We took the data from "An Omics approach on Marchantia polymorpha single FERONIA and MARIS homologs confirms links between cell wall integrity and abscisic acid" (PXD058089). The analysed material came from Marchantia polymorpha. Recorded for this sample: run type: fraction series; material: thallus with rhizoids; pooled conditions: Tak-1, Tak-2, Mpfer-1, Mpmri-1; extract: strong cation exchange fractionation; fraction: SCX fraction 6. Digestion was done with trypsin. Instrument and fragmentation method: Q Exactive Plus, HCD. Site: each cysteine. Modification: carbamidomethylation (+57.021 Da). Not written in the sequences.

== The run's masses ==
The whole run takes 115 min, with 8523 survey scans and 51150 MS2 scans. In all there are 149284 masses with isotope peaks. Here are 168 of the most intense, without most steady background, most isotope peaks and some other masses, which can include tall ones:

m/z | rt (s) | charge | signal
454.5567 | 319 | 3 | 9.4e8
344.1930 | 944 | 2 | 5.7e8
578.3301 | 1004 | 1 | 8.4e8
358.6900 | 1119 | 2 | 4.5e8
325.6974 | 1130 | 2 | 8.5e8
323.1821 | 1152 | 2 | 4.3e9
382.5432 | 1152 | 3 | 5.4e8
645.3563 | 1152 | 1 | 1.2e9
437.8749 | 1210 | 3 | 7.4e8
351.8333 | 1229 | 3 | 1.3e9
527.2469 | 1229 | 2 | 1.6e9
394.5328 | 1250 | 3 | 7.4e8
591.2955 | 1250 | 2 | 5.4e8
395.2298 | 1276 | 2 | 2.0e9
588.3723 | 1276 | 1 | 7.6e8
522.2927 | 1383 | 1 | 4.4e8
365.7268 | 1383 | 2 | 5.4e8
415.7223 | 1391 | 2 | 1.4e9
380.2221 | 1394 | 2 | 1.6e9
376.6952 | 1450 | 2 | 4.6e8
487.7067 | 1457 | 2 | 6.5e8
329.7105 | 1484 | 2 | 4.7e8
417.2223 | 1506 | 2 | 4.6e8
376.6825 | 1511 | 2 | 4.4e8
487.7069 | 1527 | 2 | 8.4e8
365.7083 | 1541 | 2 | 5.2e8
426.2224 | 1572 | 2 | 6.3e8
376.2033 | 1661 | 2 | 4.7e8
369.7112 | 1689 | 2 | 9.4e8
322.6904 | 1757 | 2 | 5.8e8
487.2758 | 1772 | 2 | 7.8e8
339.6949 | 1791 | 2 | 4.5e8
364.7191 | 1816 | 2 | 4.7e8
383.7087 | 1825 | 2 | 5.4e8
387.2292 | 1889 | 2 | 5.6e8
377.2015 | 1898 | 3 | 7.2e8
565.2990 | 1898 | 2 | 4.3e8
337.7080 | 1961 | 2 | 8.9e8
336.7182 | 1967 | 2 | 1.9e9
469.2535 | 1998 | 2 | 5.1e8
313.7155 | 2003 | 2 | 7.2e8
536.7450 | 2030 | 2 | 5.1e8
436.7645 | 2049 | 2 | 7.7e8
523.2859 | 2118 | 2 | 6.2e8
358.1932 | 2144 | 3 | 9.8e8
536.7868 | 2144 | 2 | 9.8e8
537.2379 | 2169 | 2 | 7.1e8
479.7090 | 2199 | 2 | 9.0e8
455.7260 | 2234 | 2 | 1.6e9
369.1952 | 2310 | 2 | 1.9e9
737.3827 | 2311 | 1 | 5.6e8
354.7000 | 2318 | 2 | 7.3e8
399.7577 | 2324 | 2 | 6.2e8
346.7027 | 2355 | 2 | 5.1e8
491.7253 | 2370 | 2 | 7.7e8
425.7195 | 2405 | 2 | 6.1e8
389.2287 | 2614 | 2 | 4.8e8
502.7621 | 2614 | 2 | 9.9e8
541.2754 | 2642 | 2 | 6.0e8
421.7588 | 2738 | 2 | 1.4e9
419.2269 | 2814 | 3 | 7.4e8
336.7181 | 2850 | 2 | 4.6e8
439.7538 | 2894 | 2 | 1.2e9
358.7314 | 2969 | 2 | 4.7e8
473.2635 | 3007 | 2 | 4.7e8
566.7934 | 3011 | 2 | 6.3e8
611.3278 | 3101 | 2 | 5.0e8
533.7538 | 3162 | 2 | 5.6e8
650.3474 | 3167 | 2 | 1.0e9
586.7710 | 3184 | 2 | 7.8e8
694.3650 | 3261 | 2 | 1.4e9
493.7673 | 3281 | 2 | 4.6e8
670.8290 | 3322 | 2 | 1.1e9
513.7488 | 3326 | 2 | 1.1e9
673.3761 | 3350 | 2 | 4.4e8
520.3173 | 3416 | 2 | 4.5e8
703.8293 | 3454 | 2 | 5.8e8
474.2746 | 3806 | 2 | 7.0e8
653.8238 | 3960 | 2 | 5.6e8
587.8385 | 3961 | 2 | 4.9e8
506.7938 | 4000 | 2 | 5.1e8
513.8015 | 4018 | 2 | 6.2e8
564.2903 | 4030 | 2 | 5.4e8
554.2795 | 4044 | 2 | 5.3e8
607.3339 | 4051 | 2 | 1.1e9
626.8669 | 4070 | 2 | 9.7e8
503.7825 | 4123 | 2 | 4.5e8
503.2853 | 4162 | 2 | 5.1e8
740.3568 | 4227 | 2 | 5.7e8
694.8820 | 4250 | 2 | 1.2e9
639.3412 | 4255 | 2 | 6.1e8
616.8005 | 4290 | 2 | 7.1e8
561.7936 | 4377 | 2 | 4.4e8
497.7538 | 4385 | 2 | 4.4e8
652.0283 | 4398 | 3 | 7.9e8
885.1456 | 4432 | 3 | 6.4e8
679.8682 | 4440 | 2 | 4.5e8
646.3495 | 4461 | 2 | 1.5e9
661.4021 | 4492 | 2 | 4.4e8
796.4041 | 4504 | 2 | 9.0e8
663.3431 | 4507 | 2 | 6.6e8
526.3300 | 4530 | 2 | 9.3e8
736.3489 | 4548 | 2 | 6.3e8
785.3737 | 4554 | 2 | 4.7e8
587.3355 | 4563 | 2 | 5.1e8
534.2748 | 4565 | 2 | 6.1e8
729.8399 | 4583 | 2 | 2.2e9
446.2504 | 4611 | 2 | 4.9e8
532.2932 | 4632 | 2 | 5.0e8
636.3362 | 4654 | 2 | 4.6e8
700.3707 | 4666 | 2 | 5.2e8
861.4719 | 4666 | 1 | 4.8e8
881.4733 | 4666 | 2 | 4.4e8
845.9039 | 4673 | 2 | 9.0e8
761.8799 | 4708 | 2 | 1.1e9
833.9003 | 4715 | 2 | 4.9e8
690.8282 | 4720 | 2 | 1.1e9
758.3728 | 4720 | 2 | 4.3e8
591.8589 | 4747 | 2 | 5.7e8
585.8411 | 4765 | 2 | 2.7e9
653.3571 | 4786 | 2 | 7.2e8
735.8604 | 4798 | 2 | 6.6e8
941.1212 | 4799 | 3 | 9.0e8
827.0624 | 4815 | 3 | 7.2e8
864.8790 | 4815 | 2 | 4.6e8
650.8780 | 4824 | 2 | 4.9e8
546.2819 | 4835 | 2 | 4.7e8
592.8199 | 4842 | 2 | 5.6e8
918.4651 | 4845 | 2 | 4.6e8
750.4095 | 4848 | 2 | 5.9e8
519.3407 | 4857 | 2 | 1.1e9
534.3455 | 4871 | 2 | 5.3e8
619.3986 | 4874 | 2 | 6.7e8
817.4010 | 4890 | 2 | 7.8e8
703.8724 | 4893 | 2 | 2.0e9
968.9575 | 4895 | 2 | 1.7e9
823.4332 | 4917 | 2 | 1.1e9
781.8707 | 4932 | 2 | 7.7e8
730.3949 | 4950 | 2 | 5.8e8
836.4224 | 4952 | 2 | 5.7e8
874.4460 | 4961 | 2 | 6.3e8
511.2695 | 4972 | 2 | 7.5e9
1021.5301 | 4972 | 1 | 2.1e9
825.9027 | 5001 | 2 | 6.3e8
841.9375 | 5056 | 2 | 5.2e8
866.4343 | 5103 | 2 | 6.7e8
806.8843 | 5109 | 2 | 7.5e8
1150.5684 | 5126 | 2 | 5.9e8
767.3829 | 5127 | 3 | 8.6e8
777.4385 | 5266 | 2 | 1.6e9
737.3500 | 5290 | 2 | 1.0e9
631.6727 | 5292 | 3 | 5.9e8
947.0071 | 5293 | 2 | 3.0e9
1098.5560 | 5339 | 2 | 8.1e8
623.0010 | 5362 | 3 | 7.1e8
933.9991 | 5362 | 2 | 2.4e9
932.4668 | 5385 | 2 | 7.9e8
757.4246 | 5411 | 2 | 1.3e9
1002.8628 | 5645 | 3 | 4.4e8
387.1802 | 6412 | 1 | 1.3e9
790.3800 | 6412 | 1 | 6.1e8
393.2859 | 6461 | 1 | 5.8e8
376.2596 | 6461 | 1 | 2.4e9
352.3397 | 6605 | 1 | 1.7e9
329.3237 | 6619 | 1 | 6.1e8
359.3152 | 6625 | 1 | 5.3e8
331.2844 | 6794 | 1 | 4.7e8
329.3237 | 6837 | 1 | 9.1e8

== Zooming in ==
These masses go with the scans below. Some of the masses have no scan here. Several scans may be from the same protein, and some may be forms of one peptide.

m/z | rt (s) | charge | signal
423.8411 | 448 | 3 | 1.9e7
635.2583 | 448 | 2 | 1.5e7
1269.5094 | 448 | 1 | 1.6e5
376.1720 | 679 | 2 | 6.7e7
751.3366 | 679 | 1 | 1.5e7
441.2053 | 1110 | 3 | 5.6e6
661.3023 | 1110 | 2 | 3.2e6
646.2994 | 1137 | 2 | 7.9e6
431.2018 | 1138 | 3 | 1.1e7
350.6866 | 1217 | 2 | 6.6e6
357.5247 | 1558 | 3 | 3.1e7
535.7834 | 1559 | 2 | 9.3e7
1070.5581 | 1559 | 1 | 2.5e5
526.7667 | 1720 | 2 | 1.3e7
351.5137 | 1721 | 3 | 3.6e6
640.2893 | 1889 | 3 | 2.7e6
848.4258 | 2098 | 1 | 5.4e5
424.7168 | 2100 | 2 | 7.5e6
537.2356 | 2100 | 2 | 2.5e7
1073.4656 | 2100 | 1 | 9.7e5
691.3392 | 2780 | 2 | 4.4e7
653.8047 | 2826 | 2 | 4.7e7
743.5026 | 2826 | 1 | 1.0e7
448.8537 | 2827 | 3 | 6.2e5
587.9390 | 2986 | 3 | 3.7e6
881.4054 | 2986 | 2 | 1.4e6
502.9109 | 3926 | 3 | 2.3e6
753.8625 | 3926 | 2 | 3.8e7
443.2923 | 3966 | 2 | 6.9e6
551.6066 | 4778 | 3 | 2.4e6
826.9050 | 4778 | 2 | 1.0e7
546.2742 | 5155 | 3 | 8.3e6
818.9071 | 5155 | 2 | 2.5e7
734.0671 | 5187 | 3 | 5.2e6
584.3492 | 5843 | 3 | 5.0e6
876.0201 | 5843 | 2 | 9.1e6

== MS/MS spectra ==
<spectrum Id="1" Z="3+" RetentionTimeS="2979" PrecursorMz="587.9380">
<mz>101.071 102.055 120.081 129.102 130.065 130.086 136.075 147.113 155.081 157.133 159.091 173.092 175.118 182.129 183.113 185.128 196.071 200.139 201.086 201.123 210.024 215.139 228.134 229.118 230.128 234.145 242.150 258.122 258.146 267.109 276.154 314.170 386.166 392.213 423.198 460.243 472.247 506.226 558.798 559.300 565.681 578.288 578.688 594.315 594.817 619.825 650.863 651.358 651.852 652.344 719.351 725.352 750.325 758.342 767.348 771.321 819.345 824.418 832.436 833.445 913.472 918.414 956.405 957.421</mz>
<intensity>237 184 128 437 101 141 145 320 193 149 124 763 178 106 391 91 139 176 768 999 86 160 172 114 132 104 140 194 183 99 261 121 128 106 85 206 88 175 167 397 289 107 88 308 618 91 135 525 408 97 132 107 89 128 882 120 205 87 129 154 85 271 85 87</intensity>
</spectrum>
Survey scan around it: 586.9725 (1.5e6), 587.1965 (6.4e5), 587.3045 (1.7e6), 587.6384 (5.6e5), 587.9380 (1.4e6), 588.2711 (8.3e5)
Matched peaks:
147.113 → y1 +K
234.145 → y2 +S
392.213 → y4 +GT
578.288 → y5 +W
767.348 → y14++
229.118 → b2 +DL
129.102 → y1-H2O
130.086 → y1-NH3
758.342 → y14-H2O++
201.123 → a2
102.055 → E immonium
159.091 → W immonium
Best candidate: DLPSRADEDANWGTSK
Confidence: high, 90%
From: Uncharacterized protein (AXG93_517s1380, A0A176VJN6)

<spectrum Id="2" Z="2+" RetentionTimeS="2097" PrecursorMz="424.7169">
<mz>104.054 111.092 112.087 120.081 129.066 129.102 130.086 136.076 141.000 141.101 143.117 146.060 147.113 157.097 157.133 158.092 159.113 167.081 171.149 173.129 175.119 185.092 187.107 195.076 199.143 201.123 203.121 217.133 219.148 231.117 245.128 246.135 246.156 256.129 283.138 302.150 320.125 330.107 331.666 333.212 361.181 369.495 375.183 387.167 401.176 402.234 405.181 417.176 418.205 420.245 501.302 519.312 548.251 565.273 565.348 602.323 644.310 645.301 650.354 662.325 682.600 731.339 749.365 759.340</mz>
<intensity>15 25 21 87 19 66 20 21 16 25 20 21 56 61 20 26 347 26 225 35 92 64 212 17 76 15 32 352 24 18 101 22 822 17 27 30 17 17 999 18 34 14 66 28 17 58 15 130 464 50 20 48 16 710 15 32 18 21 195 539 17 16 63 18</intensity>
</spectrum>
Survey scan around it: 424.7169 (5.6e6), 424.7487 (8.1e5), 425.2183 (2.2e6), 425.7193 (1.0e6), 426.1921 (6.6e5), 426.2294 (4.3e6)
Matched peaks:
175.119 → y1 +R
246.156 → y2 +A
361.181 → y3 +D
418.205 → y4 +G
565.273 → y5 +F
283.138 → y5++
662.325 → y6 +P
331.666 → y6++
375.183 → y7++ +S
187.107 → b2 +VS
158.092 → y1-NH3
401.176 → y4-NH3
548.251 → y5-NH3
644.310 → y6-H2O
645.301 → y6-NH3
731.339 → y7-H2O
159.113 → a2
157.097 → internal SP-CO
167.081 → internal SP-H2O
185.092 → internal SP
217.133 → internal PF-CO
245.128 → internal PF
302.150 → internal PFG
320.125 → internal FGD
417.176 → internal PFGD
112.087 → R-NH3 immonium
120.081 → F immonium
Best candidate: VSPFGDAR
Confidence: very high, 99%
From: Uncharacterized protein (AXG93_517s1380, A0A176VJN6)

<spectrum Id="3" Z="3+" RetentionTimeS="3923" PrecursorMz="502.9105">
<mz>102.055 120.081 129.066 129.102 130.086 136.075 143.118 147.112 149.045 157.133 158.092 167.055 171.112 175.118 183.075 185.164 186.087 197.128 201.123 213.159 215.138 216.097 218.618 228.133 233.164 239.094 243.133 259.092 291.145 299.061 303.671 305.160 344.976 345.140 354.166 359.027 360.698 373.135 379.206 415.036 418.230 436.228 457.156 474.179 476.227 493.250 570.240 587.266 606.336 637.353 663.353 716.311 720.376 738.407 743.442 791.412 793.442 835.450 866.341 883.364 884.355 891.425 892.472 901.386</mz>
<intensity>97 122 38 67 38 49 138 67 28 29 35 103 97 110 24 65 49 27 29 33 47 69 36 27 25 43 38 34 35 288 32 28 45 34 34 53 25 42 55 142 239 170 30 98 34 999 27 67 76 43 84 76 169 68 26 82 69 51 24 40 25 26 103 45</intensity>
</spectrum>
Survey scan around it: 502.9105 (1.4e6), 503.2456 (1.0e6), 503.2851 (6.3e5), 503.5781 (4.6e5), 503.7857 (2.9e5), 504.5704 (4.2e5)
Matched peaks:
175.118 → y1 +R
379.206 → y3 +GF
436.228 → y4 +G
218.618 → y4++
493.250 → y5 +G
606.336 → y6 +L
303.671 → y6++
663.353 → y7 +G
720.376 → y8 +G
791.412 → y9 +A
216.097 → b2 +TN
345.140 → b3 +E
474.179 → b4 +E
587.266 → b5 +I
716.311 → b6 +E
901.386 → b9 +AGG
158.092 → y1-NH3
305.160 → y2-NH3
476.227 → y5-NH3
457.156 → b4-NH3
570.240 → b5-NH3
884.355 → b9-NH3
129.066 → internal AG
143.118 → internal GL-CO
171.112 → internal GL
186.087 → internal AGG
215.138 → internal EI-CO
228.133 → internal GGL
243.133 → internal EI
259.092 → internal EE
373.135 → internal NEE
102.055 → E immonium
120.081 → F immonium
Best candidate: TNEEIEAGGLGGGFR
Confidence: very high, 99%
From: Uncharacterized protein (AXG93_517s1380, A0A176VJN6)

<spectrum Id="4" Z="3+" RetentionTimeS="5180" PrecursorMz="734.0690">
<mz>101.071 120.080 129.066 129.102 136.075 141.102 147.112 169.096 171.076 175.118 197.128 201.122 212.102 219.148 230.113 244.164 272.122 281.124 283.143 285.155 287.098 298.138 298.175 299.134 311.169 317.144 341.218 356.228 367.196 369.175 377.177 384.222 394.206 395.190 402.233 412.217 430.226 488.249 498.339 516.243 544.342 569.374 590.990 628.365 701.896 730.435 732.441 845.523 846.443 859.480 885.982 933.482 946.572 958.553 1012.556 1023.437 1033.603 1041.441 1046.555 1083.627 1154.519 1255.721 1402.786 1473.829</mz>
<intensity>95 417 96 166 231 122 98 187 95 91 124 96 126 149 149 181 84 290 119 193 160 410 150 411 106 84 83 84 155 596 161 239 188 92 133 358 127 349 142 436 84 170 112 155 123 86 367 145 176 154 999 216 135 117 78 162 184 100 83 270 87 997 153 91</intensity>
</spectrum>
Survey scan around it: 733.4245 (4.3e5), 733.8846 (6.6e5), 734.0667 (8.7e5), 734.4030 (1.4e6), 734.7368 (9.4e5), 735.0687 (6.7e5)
Matched peaks:
147.112 → y1 +K
244.164 → y2 +P
544.342 → y5 +ATK
730.435 → y7 +SV
859.480 → y8 +E
958.553 → y9 +V
1255.721 → y12 +PSL
628.365 → y12++
1402.786 → y13 +F
701.896 → y13++
1473.829 → y14 +A
885.982 → y17++ +PAE
129.066 → b2 +GA
230.113 → b3 +T
317.144 → b4 +S
430.226 → b5 +L
129.102 → y1-H2O
212.102 → b3-H2O
299.134 → b4-H2O
412.217 → b5-H2O
101.071 → a2
402.233 → a5
272.122 → internal AEA
298.138 → internal PAE
298.175 → internal SLP
369.175 → internal PAEA
516.243 → internal PAEAF
120.080 → F immonium
Best candidate: GATSLPAEAFPSLVESVATKPK
Confidence: very high, 99%
From: Uncharacterized protein (AXG93_517s1380, A0A176VJN6)

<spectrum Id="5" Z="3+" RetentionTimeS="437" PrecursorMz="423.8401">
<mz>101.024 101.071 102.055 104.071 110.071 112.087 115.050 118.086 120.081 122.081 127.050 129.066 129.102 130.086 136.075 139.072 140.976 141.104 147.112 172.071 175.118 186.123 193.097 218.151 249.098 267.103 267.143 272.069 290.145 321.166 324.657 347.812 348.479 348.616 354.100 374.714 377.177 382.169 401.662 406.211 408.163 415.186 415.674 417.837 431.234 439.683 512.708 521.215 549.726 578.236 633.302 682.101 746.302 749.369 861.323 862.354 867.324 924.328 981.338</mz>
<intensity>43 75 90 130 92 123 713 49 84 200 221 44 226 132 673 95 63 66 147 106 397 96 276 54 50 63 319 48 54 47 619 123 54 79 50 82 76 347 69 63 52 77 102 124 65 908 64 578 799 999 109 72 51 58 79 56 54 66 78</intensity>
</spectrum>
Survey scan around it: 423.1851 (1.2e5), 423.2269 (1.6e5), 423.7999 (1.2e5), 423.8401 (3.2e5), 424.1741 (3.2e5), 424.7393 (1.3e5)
Matched peaks:
175.118 → y1 +R
290.145 → y2 +D
377.177 → y3 +S
267.143 → y4++ +R
324.657 → y5++ +D
382.169 → y6++ +D
439.683 → y7++ +D
521.215 → y8++ +Y
549.726 → y9++ +G
578.236 → y10++ +G
115.050 → b2 +GG
172.071 → b3 +G
746.302 → y6-NH3
417.837 → prec-H2O+++
112.087 → R-NH3 immonium
136.075 → Y immonium
Best candidate: GGGGYDDDRSDR
Confidence: very high, 99%
From: Uncharacterized protein (AXG93_517s1380, A0A176VJN6)

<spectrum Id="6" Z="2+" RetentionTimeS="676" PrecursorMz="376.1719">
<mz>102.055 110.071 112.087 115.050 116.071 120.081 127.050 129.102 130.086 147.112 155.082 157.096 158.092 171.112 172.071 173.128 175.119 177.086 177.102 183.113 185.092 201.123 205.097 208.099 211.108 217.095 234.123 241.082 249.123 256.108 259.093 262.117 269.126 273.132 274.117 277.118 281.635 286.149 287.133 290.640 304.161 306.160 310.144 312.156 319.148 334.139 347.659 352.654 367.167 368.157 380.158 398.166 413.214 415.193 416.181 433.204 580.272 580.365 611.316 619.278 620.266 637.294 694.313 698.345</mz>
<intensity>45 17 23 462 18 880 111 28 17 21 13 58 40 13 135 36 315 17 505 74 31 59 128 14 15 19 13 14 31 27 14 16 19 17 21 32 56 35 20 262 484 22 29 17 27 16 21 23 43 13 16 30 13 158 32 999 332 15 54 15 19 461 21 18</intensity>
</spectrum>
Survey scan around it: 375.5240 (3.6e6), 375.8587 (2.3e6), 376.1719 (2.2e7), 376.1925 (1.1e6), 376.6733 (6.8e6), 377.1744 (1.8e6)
Matched peaks:
175.119 → y1 +R
304.161 → y2 +E
433.204 → y3 +E
580.272 → y4 +F
290.640 → y4++
637.294 → y5 +G
319.148 → y5++
694.313 → y6 +G
347.659 → y6++
115.050 → b2 +GG
172.071 → b3 +G
158.092 → y1-NH3
286.149 → y2-H2O
287.133 → y2-NH3
415.193 → y3-H2O
416.181 → y3-NH3
281.635 → y4-H2O++
619.278 → y5-H2O
620.266 → y5-NH3
310.144 → y5-H2O++
367.167 → prec-H2O++
177.102 → internal GF-CO
205.097 → internal GF
241.082 → internal EE-H2O
249.123 → internal FE-CO
259.093 → internal EE
262.117 → internal GGF
277.118 → internal FE
334.139 → internal GFE
102.055 → E immonium
112.087 → R-NH3 immonium
120.081 → F immonium
Best candidate: GGGFEER
Confidence: very high, 99%
From: Uncharacterized protein (AXG93_517s1380, A0A176VJN6)

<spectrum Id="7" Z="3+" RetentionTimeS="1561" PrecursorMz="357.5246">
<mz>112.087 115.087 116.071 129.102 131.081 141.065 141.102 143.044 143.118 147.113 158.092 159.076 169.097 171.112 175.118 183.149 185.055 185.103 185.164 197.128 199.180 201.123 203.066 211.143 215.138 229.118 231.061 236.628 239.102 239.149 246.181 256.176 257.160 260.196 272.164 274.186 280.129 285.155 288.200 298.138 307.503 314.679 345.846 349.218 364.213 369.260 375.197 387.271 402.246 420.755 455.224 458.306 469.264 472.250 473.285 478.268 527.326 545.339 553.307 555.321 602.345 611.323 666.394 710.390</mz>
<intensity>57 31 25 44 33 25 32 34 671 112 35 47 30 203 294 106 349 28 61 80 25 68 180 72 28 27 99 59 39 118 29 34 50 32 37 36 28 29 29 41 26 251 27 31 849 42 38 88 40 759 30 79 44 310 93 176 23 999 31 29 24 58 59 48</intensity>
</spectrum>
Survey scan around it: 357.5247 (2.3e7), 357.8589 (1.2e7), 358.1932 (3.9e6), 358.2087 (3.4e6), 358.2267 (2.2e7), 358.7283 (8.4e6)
Matched peaks:
175.118 → y1 +R
375.197 → y3 +AE
472.250 → y4 +P
236.628 → y4++
314.679 → y5++ +R
364.213 → y6++ +V
420.755 → y7++ +L
478.268 → y8++ +D
231.061 → b2 +DD
158.092 → y1-NH3
455.224 → y4-NH3
611.323 → y5-NH3
710.390 → y6-NH3
469.264 → y8-H2O++
203.066 → a2
141.102 → internal PA-CO
169.097 → internal PA
201.123 → internal DL-CO
229.118 → internal DL
256.176 → internal VR
280.129 → internal PAE-H2O
298.138 → internal PAE
369.260 → internal LVR
112.087 → R-NH3 immonium
Best candidate: DDLVRPAER
Confidence: very high, 99%
From: Uncharacterized protein (AXG93_517s1380, A0A176VJN6)

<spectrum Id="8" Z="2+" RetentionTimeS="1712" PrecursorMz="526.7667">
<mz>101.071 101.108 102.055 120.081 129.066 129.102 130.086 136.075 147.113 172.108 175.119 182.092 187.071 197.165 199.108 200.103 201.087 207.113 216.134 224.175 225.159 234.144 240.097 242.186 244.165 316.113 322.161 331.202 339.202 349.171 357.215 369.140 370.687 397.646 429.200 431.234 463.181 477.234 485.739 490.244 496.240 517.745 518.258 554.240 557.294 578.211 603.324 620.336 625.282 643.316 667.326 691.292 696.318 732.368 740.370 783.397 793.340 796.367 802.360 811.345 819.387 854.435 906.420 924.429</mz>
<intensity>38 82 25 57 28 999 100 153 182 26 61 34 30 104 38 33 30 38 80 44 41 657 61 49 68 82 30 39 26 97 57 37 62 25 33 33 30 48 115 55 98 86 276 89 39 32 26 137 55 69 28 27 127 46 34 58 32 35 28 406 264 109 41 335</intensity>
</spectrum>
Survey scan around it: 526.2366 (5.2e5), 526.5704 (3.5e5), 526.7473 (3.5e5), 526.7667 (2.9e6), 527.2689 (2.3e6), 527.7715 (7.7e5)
Matched peaks:
147.113 → y1 +K
234.144 → y2 +S
349.171 → y3 +D
496.240 → y4 +F
625.282 → y5 +E
696.318 → y6 +A
811.345 → y7 +D
924.429 → y8 +L
242.186 → b2 +KL
357.215 → b3 +D
557.294 → b5 +AE
819.387 → b7 +FD
906.420 → b8 +S
129.102 → y1-H2O
130.086 → y1-NH3
216.134 → y2-H2O
793.340 → y7-H2O
224.175 → b2-H2O
225.159 → b2-NH3
339.202 → b3-H2O
802.360 → b7-NH3
101.108 → a1
518.258 → prec-NH3++
187.071 → internal DA
201.087 → internal AE
316.113 → internal DAE
429.200 → internal LDAE
463.181 → internal DAEF
102.055 → E immonium
120.081 → F immonium
Best candidate: KLDAEFDSK
Confidence: very high, 99%
From: Uncharacterized protein (AXG93_517s1380, A0A176VJN6)

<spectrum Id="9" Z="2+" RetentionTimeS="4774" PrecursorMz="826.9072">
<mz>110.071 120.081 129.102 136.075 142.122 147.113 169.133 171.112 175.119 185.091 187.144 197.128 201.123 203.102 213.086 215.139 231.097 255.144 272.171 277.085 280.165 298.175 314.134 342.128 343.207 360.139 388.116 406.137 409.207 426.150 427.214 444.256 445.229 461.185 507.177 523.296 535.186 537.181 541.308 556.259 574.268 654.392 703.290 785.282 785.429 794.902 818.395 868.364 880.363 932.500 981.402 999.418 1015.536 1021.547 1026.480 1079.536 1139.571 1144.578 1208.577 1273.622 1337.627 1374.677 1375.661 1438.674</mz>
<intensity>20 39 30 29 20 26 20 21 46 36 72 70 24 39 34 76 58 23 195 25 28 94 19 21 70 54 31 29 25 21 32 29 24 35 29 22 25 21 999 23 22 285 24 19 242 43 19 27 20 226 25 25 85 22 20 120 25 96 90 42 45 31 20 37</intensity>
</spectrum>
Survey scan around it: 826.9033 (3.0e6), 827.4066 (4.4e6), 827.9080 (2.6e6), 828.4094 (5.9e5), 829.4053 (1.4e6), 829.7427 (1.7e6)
Matched peaks:
175.119 → y1 +R
272.171 → y2 +P
343.207 → y3 +A
444.256 → y4 +T
541.308 → y5 +P
654.392 → y6 +L
785.429 → y7 +M
932.500 → y8 +F
1079.536 → y9 +M[+15.9949]
1208.577 → y10 +E
1337.627 → y11 +E
1438.674 → y12 +T
215.139 → b2 +LT
445.229 → b4 +TE
574.268 → b5 +E
999.418 → b8 +M[+15.9949]FM
255.144 → y2-NH3
523.296 → y5-H2O
1015.536 → y9-CH4SO
1144.578 → y10-CH4SO
1273.622 → y11-CH4SO
1374.677 → y12-CH4SO
197.128 → b2-H2O
298.175 → b3-H2O
427.214 → b4-H2O
556.259 → b5-H2O
703.290 → b6-H2O
981.402 → b8-H2O
187.144 → a2
794.902 → prec-CH4SO++
818.395 → prec-NH3++
185.091 → internal TT-H2O
203.102 → internal TT
213.086 → internal TE-H2O
231.097 → internal TE
277.085 → internal EM[+15.9949]
342.128 → internal TEE-H2O
360.139 → internal TEE
426.150 → internal M[+15.9949]FM
461.185 → internal TTEE
507.177 → internal TEEM[+15.9949]
120.081 → F immonium
Best candidate: LTTEEM[+15.9949]FMLPTAPR
Confidence: very high, 99%
From: Uncharacterized protein (AXG93_517s1380, A0A176VJN6)

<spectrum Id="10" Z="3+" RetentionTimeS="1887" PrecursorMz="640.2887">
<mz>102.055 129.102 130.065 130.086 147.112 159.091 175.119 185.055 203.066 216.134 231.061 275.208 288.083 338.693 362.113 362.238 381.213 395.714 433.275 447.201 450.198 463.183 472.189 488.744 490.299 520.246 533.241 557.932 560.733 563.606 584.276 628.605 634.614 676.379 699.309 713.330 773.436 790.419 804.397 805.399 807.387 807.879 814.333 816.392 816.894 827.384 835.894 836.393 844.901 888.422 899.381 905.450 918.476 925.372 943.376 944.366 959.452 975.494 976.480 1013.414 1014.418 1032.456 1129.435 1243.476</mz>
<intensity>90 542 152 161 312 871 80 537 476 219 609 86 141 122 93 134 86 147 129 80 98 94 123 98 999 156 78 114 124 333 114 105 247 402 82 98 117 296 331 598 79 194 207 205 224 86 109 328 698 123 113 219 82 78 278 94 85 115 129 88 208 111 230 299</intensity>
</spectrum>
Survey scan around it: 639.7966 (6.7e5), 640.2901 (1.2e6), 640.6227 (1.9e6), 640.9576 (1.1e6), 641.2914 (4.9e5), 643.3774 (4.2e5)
Matched peaks:
147.112 → y1 +K
275.208 → y2 +K
362.238 → y3 +S
433.275 → y4 +A
490.299 → y5 +G
676.379 → y6 +W
338.693 → y6++
790.419 → y7 +N
395.714 → y7++
905.450 → y8 +D
976.480 → y9 +A
488.744 → y9++
816.392 → y15++
844.901 → y16++ +G
563.606 → y16+++
231.061 → b2 +DD
288.083 → b3 +G
699.309 → b7
814.333 → b8 +D
943.376 → b9 +E
472.189 → b9++
1014.418 → b10 +A
1129.435 → b11 +D
1243.476 → b12 +N
129.102 → y1-H2O
130.086 → y1-NH3
888.422 → y8-NH3
959.452 → y9-NH3
807.387 → y15-H2O++
807.879 → y15-NH3++
835.894 → y16-H2O++
836.393 → y16-NH3++
925.372 → b9-H2O
463.183 → b9-H2O++
203.066 → a2
634.614 → prec-NH3+++
216.134 → internal SK
102.055 → E immonium
159.091 → W immonium
816.894 → y15++ M+1
Best candidate: DDGPSRADEADNWGASKK
Confidence: very high, 99%
From: Uncharacterized protein (AXG93_517s1380, A0A176VJN6)

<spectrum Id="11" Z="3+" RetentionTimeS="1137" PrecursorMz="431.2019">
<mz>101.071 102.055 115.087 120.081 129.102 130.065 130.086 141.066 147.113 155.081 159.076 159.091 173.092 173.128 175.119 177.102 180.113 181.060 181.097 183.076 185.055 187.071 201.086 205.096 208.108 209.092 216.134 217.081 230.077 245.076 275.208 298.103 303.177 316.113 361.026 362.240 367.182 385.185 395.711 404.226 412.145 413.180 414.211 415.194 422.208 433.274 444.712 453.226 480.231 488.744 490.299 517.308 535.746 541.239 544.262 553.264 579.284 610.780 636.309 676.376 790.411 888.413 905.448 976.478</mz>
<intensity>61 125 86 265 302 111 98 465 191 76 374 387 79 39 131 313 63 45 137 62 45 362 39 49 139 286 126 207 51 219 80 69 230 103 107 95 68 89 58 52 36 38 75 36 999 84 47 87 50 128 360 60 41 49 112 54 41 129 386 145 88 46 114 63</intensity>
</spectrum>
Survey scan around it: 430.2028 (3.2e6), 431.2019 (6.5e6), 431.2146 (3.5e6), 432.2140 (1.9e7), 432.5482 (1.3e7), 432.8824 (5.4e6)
Compared with scan 10, this peptide measures about 627.26 Da lighter. Recurring here: that scan's y4, y5, y6, y7, y7++, y8, y9 and y9++. Shifted by that mass: that scan's b8 to 187.071 (b2 here), b9 to 316.113 (b3 here).
Matched peaks:
147.113 → y1 +K
275.208 → y2 +K
362.240 → y3 +S
433.274 → y4 +A
490.299 → y5 +G
676.376 → y6 +W
790.411 → y7 +N
395.711 → y7++
905.448 → y8 +D
453.226 → y8++
976.478 → y9 +A
488.744 → y9++
553.264 → y10++ +E
610.780 → y11++ +D
187.071 → b2 +AD
316.113 → b3 +E
129.102 → y1-H2O
130.086 → y1-NH3
888.413 → y8-NH3
444.712 → y8-NH3++
480.231 → y9-NH3++
544.262 → y10-H2O++
298.103 → b3-H2O
159.076 → a2
102.055 → E immonium
159.091 → W immonium
Best candidate: ADEADNWGASKK
Confidence: very high, 99%
From: Uncharacterized protein (AXG93_517s1380, A0A176VJN6)

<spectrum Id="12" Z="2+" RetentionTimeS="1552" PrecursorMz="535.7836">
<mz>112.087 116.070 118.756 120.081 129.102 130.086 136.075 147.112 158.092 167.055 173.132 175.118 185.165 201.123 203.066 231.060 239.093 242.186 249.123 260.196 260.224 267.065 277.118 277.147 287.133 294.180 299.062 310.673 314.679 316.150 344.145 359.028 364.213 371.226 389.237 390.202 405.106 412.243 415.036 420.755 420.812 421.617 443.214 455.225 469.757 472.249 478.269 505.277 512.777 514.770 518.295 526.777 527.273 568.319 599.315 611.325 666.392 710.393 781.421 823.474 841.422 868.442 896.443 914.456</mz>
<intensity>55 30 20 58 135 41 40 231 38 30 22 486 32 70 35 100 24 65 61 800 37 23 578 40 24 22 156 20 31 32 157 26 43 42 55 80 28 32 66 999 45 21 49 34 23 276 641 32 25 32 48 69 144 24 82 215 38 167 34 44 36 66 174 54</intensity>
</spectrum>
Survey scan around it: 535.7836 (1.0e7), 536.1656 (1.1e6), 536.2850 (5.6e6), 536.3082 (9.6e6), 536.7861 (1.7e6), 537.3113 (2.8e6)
The same neutral mass as scan 7, at another charge and at about the same time. Shared peaks include scan 7's b2, y1, y4, y5++, y6++, y7++ and y8++.
Matched peaks:
175.118 → y1 +R
472.249 → y4 +PAE
314.679 → y5++ +R
364.213 → y6++ +V
420.755 → y7++ +L
478.269 → y8++ +D
231.060 → b2 +DD
344.145 → b3 +L
443.214 → b4 +V
599.315 → b5 +R
896.443 → b8 +PAE
158.092 → y1-NH3
287.133 → y2-NH3
455.225 → y4-NH3
611.325 → y5-NH3
710.393 → y6-NH3
823.474 → y7-NH3
412.243 → y7-NH3++
469.757 → y8-NH3++
203.066 → a2
316.150 → a3
526.777 → prec-H2O++
527.273 → prec-NH3++
112.087 → R-NH3 immonium
Best candidate: DDLVRPAER
Confidence: very high, 99%
From: Uncharacterized protein (AXG93_517s1380, A0A176VJN6)

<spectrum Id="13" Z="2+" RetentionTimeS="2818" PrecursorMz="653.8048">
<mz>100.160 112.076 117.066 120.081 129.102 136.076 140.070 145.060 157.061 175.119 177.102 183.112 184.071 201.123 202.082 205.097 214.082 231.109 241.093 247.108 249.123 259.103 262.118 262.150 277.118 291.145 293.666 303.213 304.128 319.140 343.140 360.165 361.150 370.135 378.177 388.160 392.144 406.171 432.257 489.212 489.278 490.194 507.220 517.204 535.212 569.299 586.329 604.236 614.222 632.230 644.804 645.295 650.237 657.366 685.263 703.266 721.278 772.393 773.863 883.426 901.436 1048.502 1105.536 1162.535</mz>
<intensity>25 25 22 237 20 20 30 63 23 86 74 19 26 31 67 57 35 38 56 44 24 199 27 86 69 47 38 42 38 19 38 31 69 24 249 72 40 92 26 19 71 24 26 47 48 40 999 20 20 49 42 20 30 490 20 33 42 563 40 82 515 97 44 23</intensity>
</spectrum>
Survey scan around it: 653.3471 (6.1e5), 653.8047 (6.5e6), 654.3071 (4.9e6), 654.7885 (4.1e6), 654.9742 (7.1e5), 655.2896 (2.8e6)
Matched peaks:
175.119 → y1 +R
262.150 → y2 +S
432.257 → y4 +GI
489.278 → y5 +G
586.329 → y6 +P
657.366 → y7 +A
772.393 → y8 +D
901.436 → y9 +E
1048.502 → y10 +F
145.060 → b2 +SG
202.082 → b3 +G
259.103 → b4 +G
406.171 → b5 +F
535.212 → b6 +E
650.237 → b7 +D
721.278 → b8 +A
569.299 → y6-NH3
883.426 → y9-H2O
184.071 → b3-H2O
241.093 → b4-H2O
388.160 → b5-H2O
517.204 → b6-H2O
632.230 → b7-H2O
703.266 → b8-H2O
117.066 → a2
231.109 → a4
378.177 → a5
507.220 → a6
644.804 → prec-H2O++
645.295 → prec-NH3++
177.102 → internal GF-CO
183.112 → internal IS-H2O
201.123 → internal IS
205.097 → internal GF
249.123 → internal FE-CO
262.118 → internal GGF
277.118 → internal FE
319.140 → internal GGGF
392.144 → internal FED
120.081 → F immonium
Best candidate: SGGGFEDAPGGISR
Confidence: very high, 99%
From: Uncharacterized protein (AXG93_517s1380, A0A176VJN6)

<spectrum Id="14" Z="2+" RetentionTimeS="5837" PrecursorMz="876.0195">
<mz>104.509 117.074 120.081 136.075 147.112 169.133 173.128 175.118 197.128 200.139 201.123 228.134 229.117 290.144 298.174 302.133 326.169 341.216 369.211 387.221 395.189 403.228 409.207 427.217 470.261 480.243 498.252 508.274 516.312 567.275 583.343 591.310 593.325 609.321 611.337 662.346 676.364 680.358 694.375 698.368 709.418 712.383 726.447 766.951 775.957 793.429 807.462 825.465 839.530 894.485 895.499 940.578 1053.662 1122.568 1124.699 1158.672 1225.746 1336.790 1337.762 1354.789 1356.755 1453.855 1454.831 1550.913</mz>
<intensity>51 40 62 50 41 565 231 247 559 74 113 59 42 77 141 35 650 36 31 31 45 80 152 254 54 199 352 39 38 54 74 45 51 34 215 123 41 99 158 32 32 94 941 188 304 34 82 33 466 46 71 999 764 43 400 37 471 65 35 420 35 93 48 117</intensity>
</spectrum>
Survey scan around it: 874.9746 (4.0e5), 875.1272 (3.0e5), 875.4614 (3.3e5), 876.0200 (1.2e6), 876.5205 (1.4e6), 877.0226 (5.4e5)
Matched peaks:
175.118 → y1 +R
290.144 → y2 +D
403.228 → y3 +I
516.312 → y4 +L
726.447 → y6 +PL
839.530 → y7 +L
940.578 → y8 +T
1053.662 → y9 +L
1124.699 → y10 +A
1225.746 → y11 +T
1354.789 → y12 +E
1453.855 → y13 +V
1550.913 → y14 +P
775.957 → y14++
201.123 → b2 +SI
298.174 → b3 +P
698.368 → b7
709.418 → y6-NH3
1337.762 → y12-NH3
766.951 → y14-H2O++
508.274 → b5-H2O
609.321 → b6-H2O
680.358 → b7-H2O
894.485 → b9-H2O
173.128 → a2
169.133 → internal PV-CO
197.128 → internal PV
229.117 → internal VE
302.133 → internal ETA
326.169 → internal PVE
387.221 → internal TALT
427.217 → internal PVET
498.252 → internal PVETA
611.337 → internal PVETAL
Best candidate: SIPVETALTLPLLIDR
Confidence: very high, 99%
From: Uncharacterized protein (AXG93_517s1380, A0A176VJN6)

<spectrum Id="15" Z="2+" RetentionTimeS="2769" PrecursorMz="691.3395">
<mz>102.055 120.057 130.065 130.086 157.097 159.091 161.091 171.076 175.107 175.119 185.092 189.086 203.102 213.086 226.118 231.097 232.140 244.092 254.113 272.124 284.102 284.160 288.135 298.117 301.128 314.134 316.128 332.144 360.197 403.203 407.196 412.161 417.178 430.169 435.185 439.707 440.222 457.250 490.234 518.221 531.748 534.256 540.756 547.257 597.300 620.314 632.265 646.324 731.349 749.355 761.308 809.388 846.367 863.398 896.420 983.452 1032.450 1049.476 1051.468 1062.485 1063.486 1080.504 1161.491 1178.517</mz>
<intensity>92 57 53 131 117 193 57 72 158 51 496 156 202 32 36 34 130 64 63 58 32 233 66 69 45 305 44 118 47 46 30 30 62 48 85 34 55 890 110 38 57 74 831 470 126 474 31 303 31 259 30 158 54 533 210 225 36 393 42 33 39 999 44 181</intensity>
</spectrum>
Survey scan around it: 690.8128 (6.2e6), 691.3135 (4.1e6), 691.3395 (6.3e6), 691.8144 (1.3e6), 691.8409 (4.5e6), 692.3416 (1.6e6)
Matched peaks:
175.119 → y1 +R
232.140 → y2 +G
403.203 → y5 +GGG
490.234 → y6 +S
547.257 → y7 +G
646.324 → y8 +V
809.388 → y9 +Y
896.420 → y10 +S
983.452 → y11 +S
1080.504 → y12 +P
540.756 → y12++
597.300 → y13++ +L
189.086 → b2 +TS
439.707 → y10-H2O++
1062.485 → y12-H2O
1063.486 → y12-NH3
531.748 → y12-H2O++
171.076 → b2-H2O
284.160 → b3-H2O
161.091 → a2
157.097 → internal VG
185.092 → internal PS
254.113 → internal PSS-H2O
272.124 → internal PSS
435.185 → internal PSSY
534.256 → internal PSSYV
Best candidate: TSLPSSYVGSGGGGR
Confidence: very high, 99%
From: Uncharacterized protein (AXG93_517s1380, A0A176VJN6)
Probable co-eluting peptide: TTEWNEYPQGR, charge 2, m/z 690.81; its peaks: b2 203.102, b3 332.144, y3 360.197, y4 457.250, b4 518.221, y5 620.314, b5 632.265, y6 749.355, b6 761.308, y7 863.398, y8 1049.476, y9 1178.517

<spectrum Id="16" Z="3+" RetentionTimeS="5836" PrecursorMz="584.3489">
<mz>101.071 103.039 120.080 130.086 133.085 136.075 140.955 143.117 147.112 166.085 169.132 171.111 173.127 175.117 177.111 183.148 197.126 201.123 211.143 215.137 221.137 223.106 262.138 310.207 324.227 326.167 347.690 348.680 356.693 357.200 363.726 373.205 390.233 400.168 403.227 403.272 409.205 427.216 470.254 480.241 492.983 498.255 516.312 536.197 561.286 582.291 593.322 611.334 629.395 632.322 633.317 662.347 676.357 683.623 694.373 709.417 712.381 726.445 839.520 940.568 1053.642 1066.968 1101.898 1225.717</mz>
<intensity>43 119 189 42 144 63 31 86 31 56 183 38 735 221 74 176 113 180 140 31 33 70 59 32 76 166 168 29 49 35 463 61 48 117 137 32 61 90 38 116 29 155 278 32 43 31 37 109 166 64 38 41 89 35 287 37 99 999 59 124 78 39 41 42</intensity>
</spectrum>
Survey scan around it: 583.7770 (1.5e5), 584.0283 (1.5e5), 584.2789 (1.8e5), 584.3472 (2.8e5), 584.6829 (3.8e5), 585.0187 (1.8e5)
The same neutral mass as scan 14, in a different charge state and at about the same time. Shared peaks include scan 14's b2, y1, y3, y4, y6, y7, y8 and y9.
Matched peaks:
175.117 → y1 +R
403.227 → y3 +ID
516.312 → y4 +L
629.395 → y5 +L
726.445 → y6 +P
363.726 → y6++
839.520 → y7 +L
940.568 → y8 +T
1053.642 → y9 +L
201.123 → b2 +SI
709.417 → y6-NH3
173.127 → a2
169.132 → internal PV-CO
183.148 → internal IP-CO
197.126 → internal PV
211.143 → internal IP
215.137 → internal LT
324.227 → internal LPL
326.167 → internal PVE
427.216 → internal PVET
498.255 → internal PVETA
611.334 → internal PVETAL
Best candidate: SIPVETALTLPLLIDR
Confidence: high, 95%
From: Uncharacterized protein (AXG93_517s1380, A0A176VJN6)

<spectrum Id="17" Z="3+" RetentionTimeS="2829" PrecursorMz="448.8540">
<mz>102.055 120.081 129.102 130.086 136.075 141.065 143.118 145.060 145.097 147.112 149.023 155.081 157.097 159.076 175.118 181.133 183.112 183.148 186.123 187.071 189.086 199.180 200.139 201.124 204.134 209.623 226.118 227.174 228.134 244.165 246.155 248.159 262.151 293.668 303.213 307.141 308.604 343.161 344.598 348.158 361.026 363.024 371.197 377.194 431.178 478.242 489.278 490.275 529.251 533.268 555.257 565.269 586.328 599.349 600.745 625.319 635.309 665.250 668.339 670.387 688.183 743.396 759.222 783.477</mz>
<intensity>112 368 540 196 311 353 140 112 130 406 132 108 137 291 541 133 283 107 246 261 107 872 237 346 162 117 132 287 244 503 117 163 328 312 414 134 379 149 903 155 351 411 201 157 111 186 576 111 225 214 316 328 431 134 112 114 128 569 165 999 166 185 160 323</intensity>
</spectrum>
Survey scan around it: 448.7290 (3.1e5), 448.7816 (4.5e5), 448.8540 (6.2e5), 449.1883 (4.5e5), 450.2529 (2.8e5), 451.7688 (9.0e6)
Matched peaks:
175.118 → y1 +R
262.151 → y2 +S
489.278 → y5 +GGI
586.328 → y6 +P
293.668 → y6++
600.745 → y12++
145.060 → b2 +SG
688.183 → b7
759.222 → b8 +A
120.081 → F immonium
Best candidate: SGGGFEDAPGGISR with a calcium ion in place of two protons (+37.947 Da); the site is not settled
Confidence: low, 40%
Alternatives: other - low, 60%
From: Uncharacterized protein (AXG93_517s1380, A0A176VJN6), if the peptide is right

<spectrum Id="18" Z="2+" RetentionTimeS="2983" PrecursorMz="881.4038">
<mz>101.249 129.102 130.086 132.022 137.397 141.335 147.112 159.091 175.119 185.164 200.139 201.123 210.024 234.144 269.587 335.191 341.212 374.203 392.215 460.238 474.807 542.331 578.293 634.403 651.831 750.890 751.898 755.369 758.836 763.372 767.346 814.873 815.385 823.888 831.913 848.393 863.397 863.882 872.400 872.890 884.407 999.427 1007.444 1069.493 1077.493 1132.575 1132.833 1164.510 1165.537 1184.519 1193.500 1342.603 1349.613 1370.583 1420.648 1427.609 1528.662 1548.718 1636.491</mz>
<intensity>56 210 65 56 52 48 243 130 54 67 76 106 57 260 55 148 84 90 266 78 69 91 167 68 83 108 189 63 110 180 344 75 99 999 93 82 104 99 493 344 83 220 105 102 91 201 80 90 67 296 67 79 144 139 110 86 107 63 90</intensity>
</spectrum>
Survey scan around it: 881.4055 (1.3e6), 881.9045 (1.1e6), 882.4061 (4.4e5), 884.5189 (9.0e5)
The same neutral mass as scan 1, in a different charge state and at about the same time. The peaks in common include scan 1's y1, y2, y4, y5 and y14++.
Matched peaks:
147.112 → y1 +K
234.144 → y2 +S
335.191 → y3 +T
392.215 → y4 +G
578.293 → y5 +W
763.372 → y7 +AN
1007.444 → y9 +ED
1193.500 → y11 +AD
1349.613 → y12 +R
767.346 → y14++ +PS
823.888 → y15++ +L
755.369 → b7
884.407 → b8 +E
999.427 → b9 +D
1184.519 → b11 +AN
1370.583 → b12 +W
1427.609 → b13 +G
1528.662 → b14 +T
129.102 → y1-H2O
130.086 → y1-NH3
374.203 → y4-H2O
758.836 → y14-NH3++
814.873 → y15-H2O++
815.385 → y15-NH3++
201.123 → a2
1342.603 → a12
872.400 → prec-H2O++
872.890 → prec-NH3++
159.091 → W immonium
Best candidate: DLPSRADEDANWGTSK
Confidence: very high, 99%
From: Uncharacterized protein (AXG93_517s1380, A0A176VJN6)

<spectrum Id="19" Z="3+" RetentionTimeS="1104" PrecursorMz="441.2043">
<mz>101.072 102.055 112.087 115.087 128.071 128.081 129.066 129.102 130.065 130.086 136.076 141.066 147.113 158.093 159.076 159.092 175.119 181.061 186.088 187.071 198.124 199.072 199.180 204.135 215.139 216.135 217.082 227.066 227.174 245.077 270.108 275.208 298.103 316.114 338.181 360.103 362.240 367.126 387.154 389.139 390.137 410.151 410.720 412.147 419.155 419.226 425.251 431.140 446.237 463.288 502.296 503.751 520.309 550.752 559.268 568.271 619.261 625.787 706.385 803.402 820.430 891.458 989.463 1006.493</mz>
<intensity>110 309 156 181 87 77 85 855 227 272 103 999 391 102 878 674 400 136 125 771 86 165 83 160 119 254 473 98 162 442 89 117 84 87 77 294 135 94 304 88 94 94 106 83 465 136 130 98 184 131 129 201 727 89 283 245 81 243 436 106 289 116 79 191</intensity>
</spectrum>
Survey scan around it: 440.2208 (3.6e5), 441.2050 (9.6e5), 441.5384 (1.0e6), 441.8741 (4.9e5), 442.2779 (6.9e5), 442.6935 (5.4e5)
Matched peaks:
147.113 → y1 +K
275.208 → y2 +K
362.240 → y3 +S
463.288 → y4 +T
520.309 → y5 +G
706.385 → y6 +W
820.430 → y7 +N
410.720 → y7++
446.237 → y8++ +A
1006.493 → y9 +D
503.751 → y9++
568.271 → y10++ +E
625.787 → y11++ +D
187.071 → b2 +AD
316.114 → b3 +E
431.140 → b4 +D
129.102 → y1-H2O
130.086 → y1-NH3
502.296 → y5-H2O
803.402 → y7-NH3
989.463 → y9-NH3
559.268 → y10-H2O++
298.103 → b3-H2O
159.076 → a2
158.093 → internal AN-CO
186.088 → internal AN
198.124 → internal SK-H2O
216.135 → internal SK
217.082 → internal DE-CO
227.066 → internal DE-H2O
245.077 → internal DE
360.103 → internal DED
102.055 → E immonium
159.092 → W immonium
Best candidate: ADEDANWGTSKK
Confidence: very high, 99%
From: Uncharacterized protein (AXG93_517s1380, A0A176VJN6)

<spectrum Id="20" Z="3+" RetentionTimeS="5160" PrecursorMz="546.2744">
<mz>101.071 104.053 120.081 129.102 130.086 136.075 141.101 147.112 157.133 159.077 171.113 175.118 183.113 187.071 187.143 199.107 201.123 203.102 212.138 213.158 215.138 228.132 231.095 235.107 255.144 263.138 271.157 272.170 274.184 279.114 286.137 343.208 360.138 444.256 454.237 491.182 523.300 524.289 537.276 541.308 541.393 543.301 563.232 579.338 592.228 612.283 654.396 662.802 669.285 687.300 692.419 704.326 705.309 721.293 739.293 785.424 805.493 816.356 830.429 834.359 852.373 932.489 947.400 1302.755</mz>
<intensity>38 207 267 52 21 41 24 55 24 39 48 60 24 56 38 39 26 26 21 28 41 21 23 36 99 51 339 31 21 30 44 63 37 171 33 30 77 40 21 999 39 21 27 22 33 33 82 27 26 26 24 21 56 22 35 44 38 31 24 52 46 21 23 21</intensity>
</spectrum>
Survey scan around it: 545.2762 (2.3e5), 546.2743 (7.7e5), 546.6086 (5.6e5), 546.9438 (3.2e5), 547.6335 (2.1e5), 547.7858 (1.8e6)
Compared with scan 9, the neutral mass is about 16.00 Da lighter. The peaks in common include that scan's y1, y2, y3, y4, y5, y6, y7 and y8.
Matched peaks:
175.118 → y1 +R
272.170 → y2 +P
343.208 → y3 +A
444.256 → y4 +T
541.308 → y5 +P
271.157 → y5++
654.396 → y6 +L
785.424 → y7 +M
932.489 → y8 +F
215.138 → b2 +LT
705.309 → b6
852.373 → b7 +F
255.144 → y2-NH3
523.300 → y5-H2O
687.300 → b6-H2O
834.359 → b7-H2O
187.143 → a2
171.113 → internal PT-CO
199.107 → internal PT
203.102 → internal TT
231.095 → internal TE
279.114 → internal MF
360.138 → internal TEE
491.182 → internal TEEM
104.053 → M immonium
120.081 → F immonium
Best candidate: LTTEEMFMLPTAPR
Confidence: very high, 99%
From: Uncharacterized protein (AXG93_517s1380, A0A176VJN6)

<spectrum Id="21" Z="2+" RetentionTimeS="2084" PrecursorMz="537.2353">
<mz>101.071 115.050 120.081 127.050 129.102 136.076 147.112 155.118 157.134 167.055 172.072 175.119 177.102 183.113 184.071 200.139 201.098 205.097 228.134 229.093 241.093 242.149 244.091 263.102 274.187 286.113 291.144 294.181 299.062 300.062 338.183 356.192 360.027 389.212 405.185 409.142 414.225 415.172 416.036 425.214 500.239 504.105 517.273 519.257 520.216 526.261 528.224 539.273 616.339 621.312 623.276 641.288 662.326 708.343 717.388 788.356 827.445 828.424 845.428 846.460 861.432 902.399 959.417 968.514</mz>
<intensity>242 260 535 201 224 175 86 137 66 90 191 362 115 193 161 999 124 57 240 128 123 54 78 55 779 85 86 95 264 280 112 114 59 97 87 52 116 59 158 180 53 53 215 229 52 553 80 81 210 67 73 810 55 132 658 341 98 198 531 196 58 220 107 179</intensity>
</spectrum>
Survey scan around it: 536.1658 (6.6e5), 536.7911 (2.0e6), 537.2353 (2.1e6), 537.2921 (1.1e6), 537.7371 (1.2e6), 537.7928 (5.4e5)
Matched peaks:
175.119 → y1 +R
338.183 → y2 +Y
425.214 → y3 +S
526.261 → y4 +T
641.288 → y5 +D
788.356 → y6 +F
902.399 → y8 +GG
959.417 → y9 +G
115.050 → b2 +GG
172.072 → b3 +G
229.093 → b4 +G
286.113 → b5 +G
623.276 → y5-H2O
415.172 → b6-H2O
201.098 → a4
528.224 → prec-H2O++
120.081 → F immonium
136.076 → Y immonium
Best candidate: GGGGGFDTSYR
Confidence: very high, 99%
From: Uncharacterized protein (AXG93_517s1380, A0A176VJN6)
Probable co-eluting peptide: NLQTVQDVR, charge 2, m/z 536.79; its peaks: b2 228.134, y2 274.187, b3 356.192, y3 389.212, y4 517.273, y5 616.339, y6 717.388

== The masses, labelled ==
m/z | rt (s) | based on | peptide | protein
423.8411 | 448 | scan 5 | GGGGYDDDRSDR | Uncharacterized protein (A0A176VJN6)
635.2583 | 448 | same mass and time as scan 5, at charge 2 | GGGGYDDDRSDR | Uncharacterized protein (A0A176VJN6)
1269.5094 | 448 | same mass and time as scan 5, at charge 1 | GGGGYDDDRSDR | Uncharacterized protein (A0A176VJN6)
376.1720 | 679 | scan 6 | GGGFEER | Uncharacterized protein (A0A176VJN6)
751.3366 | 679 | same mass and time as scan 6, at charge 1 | GGGFEER | Uncharacterized protein (A0A176VJN6)
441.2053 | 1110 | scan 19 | ADEDANWGTSKK | Uncharacterized protein (A0A176VJN6)
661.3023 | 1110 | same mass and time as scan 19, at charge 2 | ADEDANWGTSKK | Uncharacterized protein (A0A176VJN6)
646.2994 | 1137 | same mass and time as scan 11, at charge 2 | ADEADNWGASKK | Uncharacterized protein (A0A176VJN6)
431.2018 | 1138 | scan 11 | ADEADNWGASKK | Uncharacterized protein (A0A176VJN6)
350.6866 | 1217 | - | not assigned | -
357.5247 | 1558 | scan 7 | DDLVRPAER | Uncharacterized protein (A0A176VJN6)
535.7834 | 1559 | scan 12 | DDLVRPAER | Uncharacterized protein (A0A176VJN6)
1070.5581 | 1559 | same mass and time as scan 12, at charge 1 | DDLVRPAER | Uncharacterized protein (A0A176VJN6)
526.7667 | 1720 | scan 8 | KLDAEFDSK | Uncharacterized protein (A0A176VJN6)
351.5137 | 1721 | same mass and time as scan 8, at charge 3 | KLDAEFDSK | Uncharacterized protein (A0A176VJN6)
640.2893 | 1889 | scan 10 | DDGPSRADEADNWGASKK | Uncharacterized protein (A0A176VJN6)
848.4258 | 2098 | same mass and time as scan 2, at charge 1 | VSPFGDAR | Uncharacterized protein (A0A176VJN6)
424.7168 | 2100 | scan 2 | VSPFGDAR | Uncharacterized protein (A0A176VJN6)
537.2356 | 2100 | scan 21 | GGGGGFDTSYR | Uncharacterized protein (A0A176VJN6)
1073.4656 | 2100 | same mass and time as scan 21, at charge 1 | GGGGGFDTSYR | Uncharacterized protein (A0A176VJN6)
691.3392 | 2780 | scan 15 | TSLPSSYVGSGGGGR | Uncharacterized protein (A0A176VJN6)
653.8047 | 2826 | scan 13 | SGGGFEDAPGGISR | Uncharacterized protein (A0A176VJN6)
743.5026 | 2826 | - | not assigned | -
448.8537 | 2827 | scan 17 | SGGGFEDAPGGISR, carrying a calcium ion in place of two protons (+37.947 Da) at an undetermined site (only a guess) | Uncharacterized protein (A0A176VJN6), if the peptide is right
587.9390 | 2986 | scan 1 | DLPSRADEDANWGTSK | Uncharacterized protein (A0A176VJN6)
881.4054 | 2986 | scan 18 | DLPSRADEDANWGTSK | Uncharacterized protein (A0A176VJN6)
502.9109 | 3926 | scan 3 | TNEEIEAGGLGGGFR | Uncharacterized protein (A0A176VJN6)
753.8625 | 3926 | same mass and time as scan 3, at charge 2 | TNEEIEAGGLGGGFR | Uncharacterized protein (A0A176VJN6)
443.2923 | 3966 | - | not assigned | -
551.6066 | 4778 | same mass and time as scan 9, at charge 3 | LTTEEM[+15.9949]FMLPTAPR | Uncharacterized protein (A0A176VJN6)
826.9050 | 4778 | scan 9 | LTTEEM[+15.9949]FMLPTAPR | Uncharacterized protein (A0A176VJN6)
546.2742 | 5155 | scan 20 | LTTEEMFMLPTAPR | Uncharacterized protein (A0A176VJN6)
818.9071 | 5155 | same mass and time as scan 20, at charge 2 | LTTEEMFMLPTAPR | Uncharacterized protein (A0A176VJN6)
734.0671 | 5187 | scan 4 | GATSLPAEAFPSLVESVATKPK | Uncharacterized protein (A0A176VJN6)
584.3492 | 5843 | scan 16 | SIPVETALTLPLLIDR | Uncharacterized protein (A0A176VJN6)
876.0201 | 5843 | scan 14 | SIPVETALTLPLLIDR | Uncharacterized protein (A0A176VJN6)

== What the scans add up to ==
- Scans 1, 2, 3, 4, 5, 6, 7, 8, 9, 10, 11, 12, 13, 14, 15, 16, 18, 19, 20 and 21: 16 peptides of Uncharacterized protein (AXG93_517s1380, A0A176VJN6). These scans cover residues 24-45, 78-91, 94-108, 160-204, 212-228, 245-251, 253-266, 290-300, 319-327, 336-351, 412-420 and 456-463 of its 508 residues. Scan 17 may belong here too.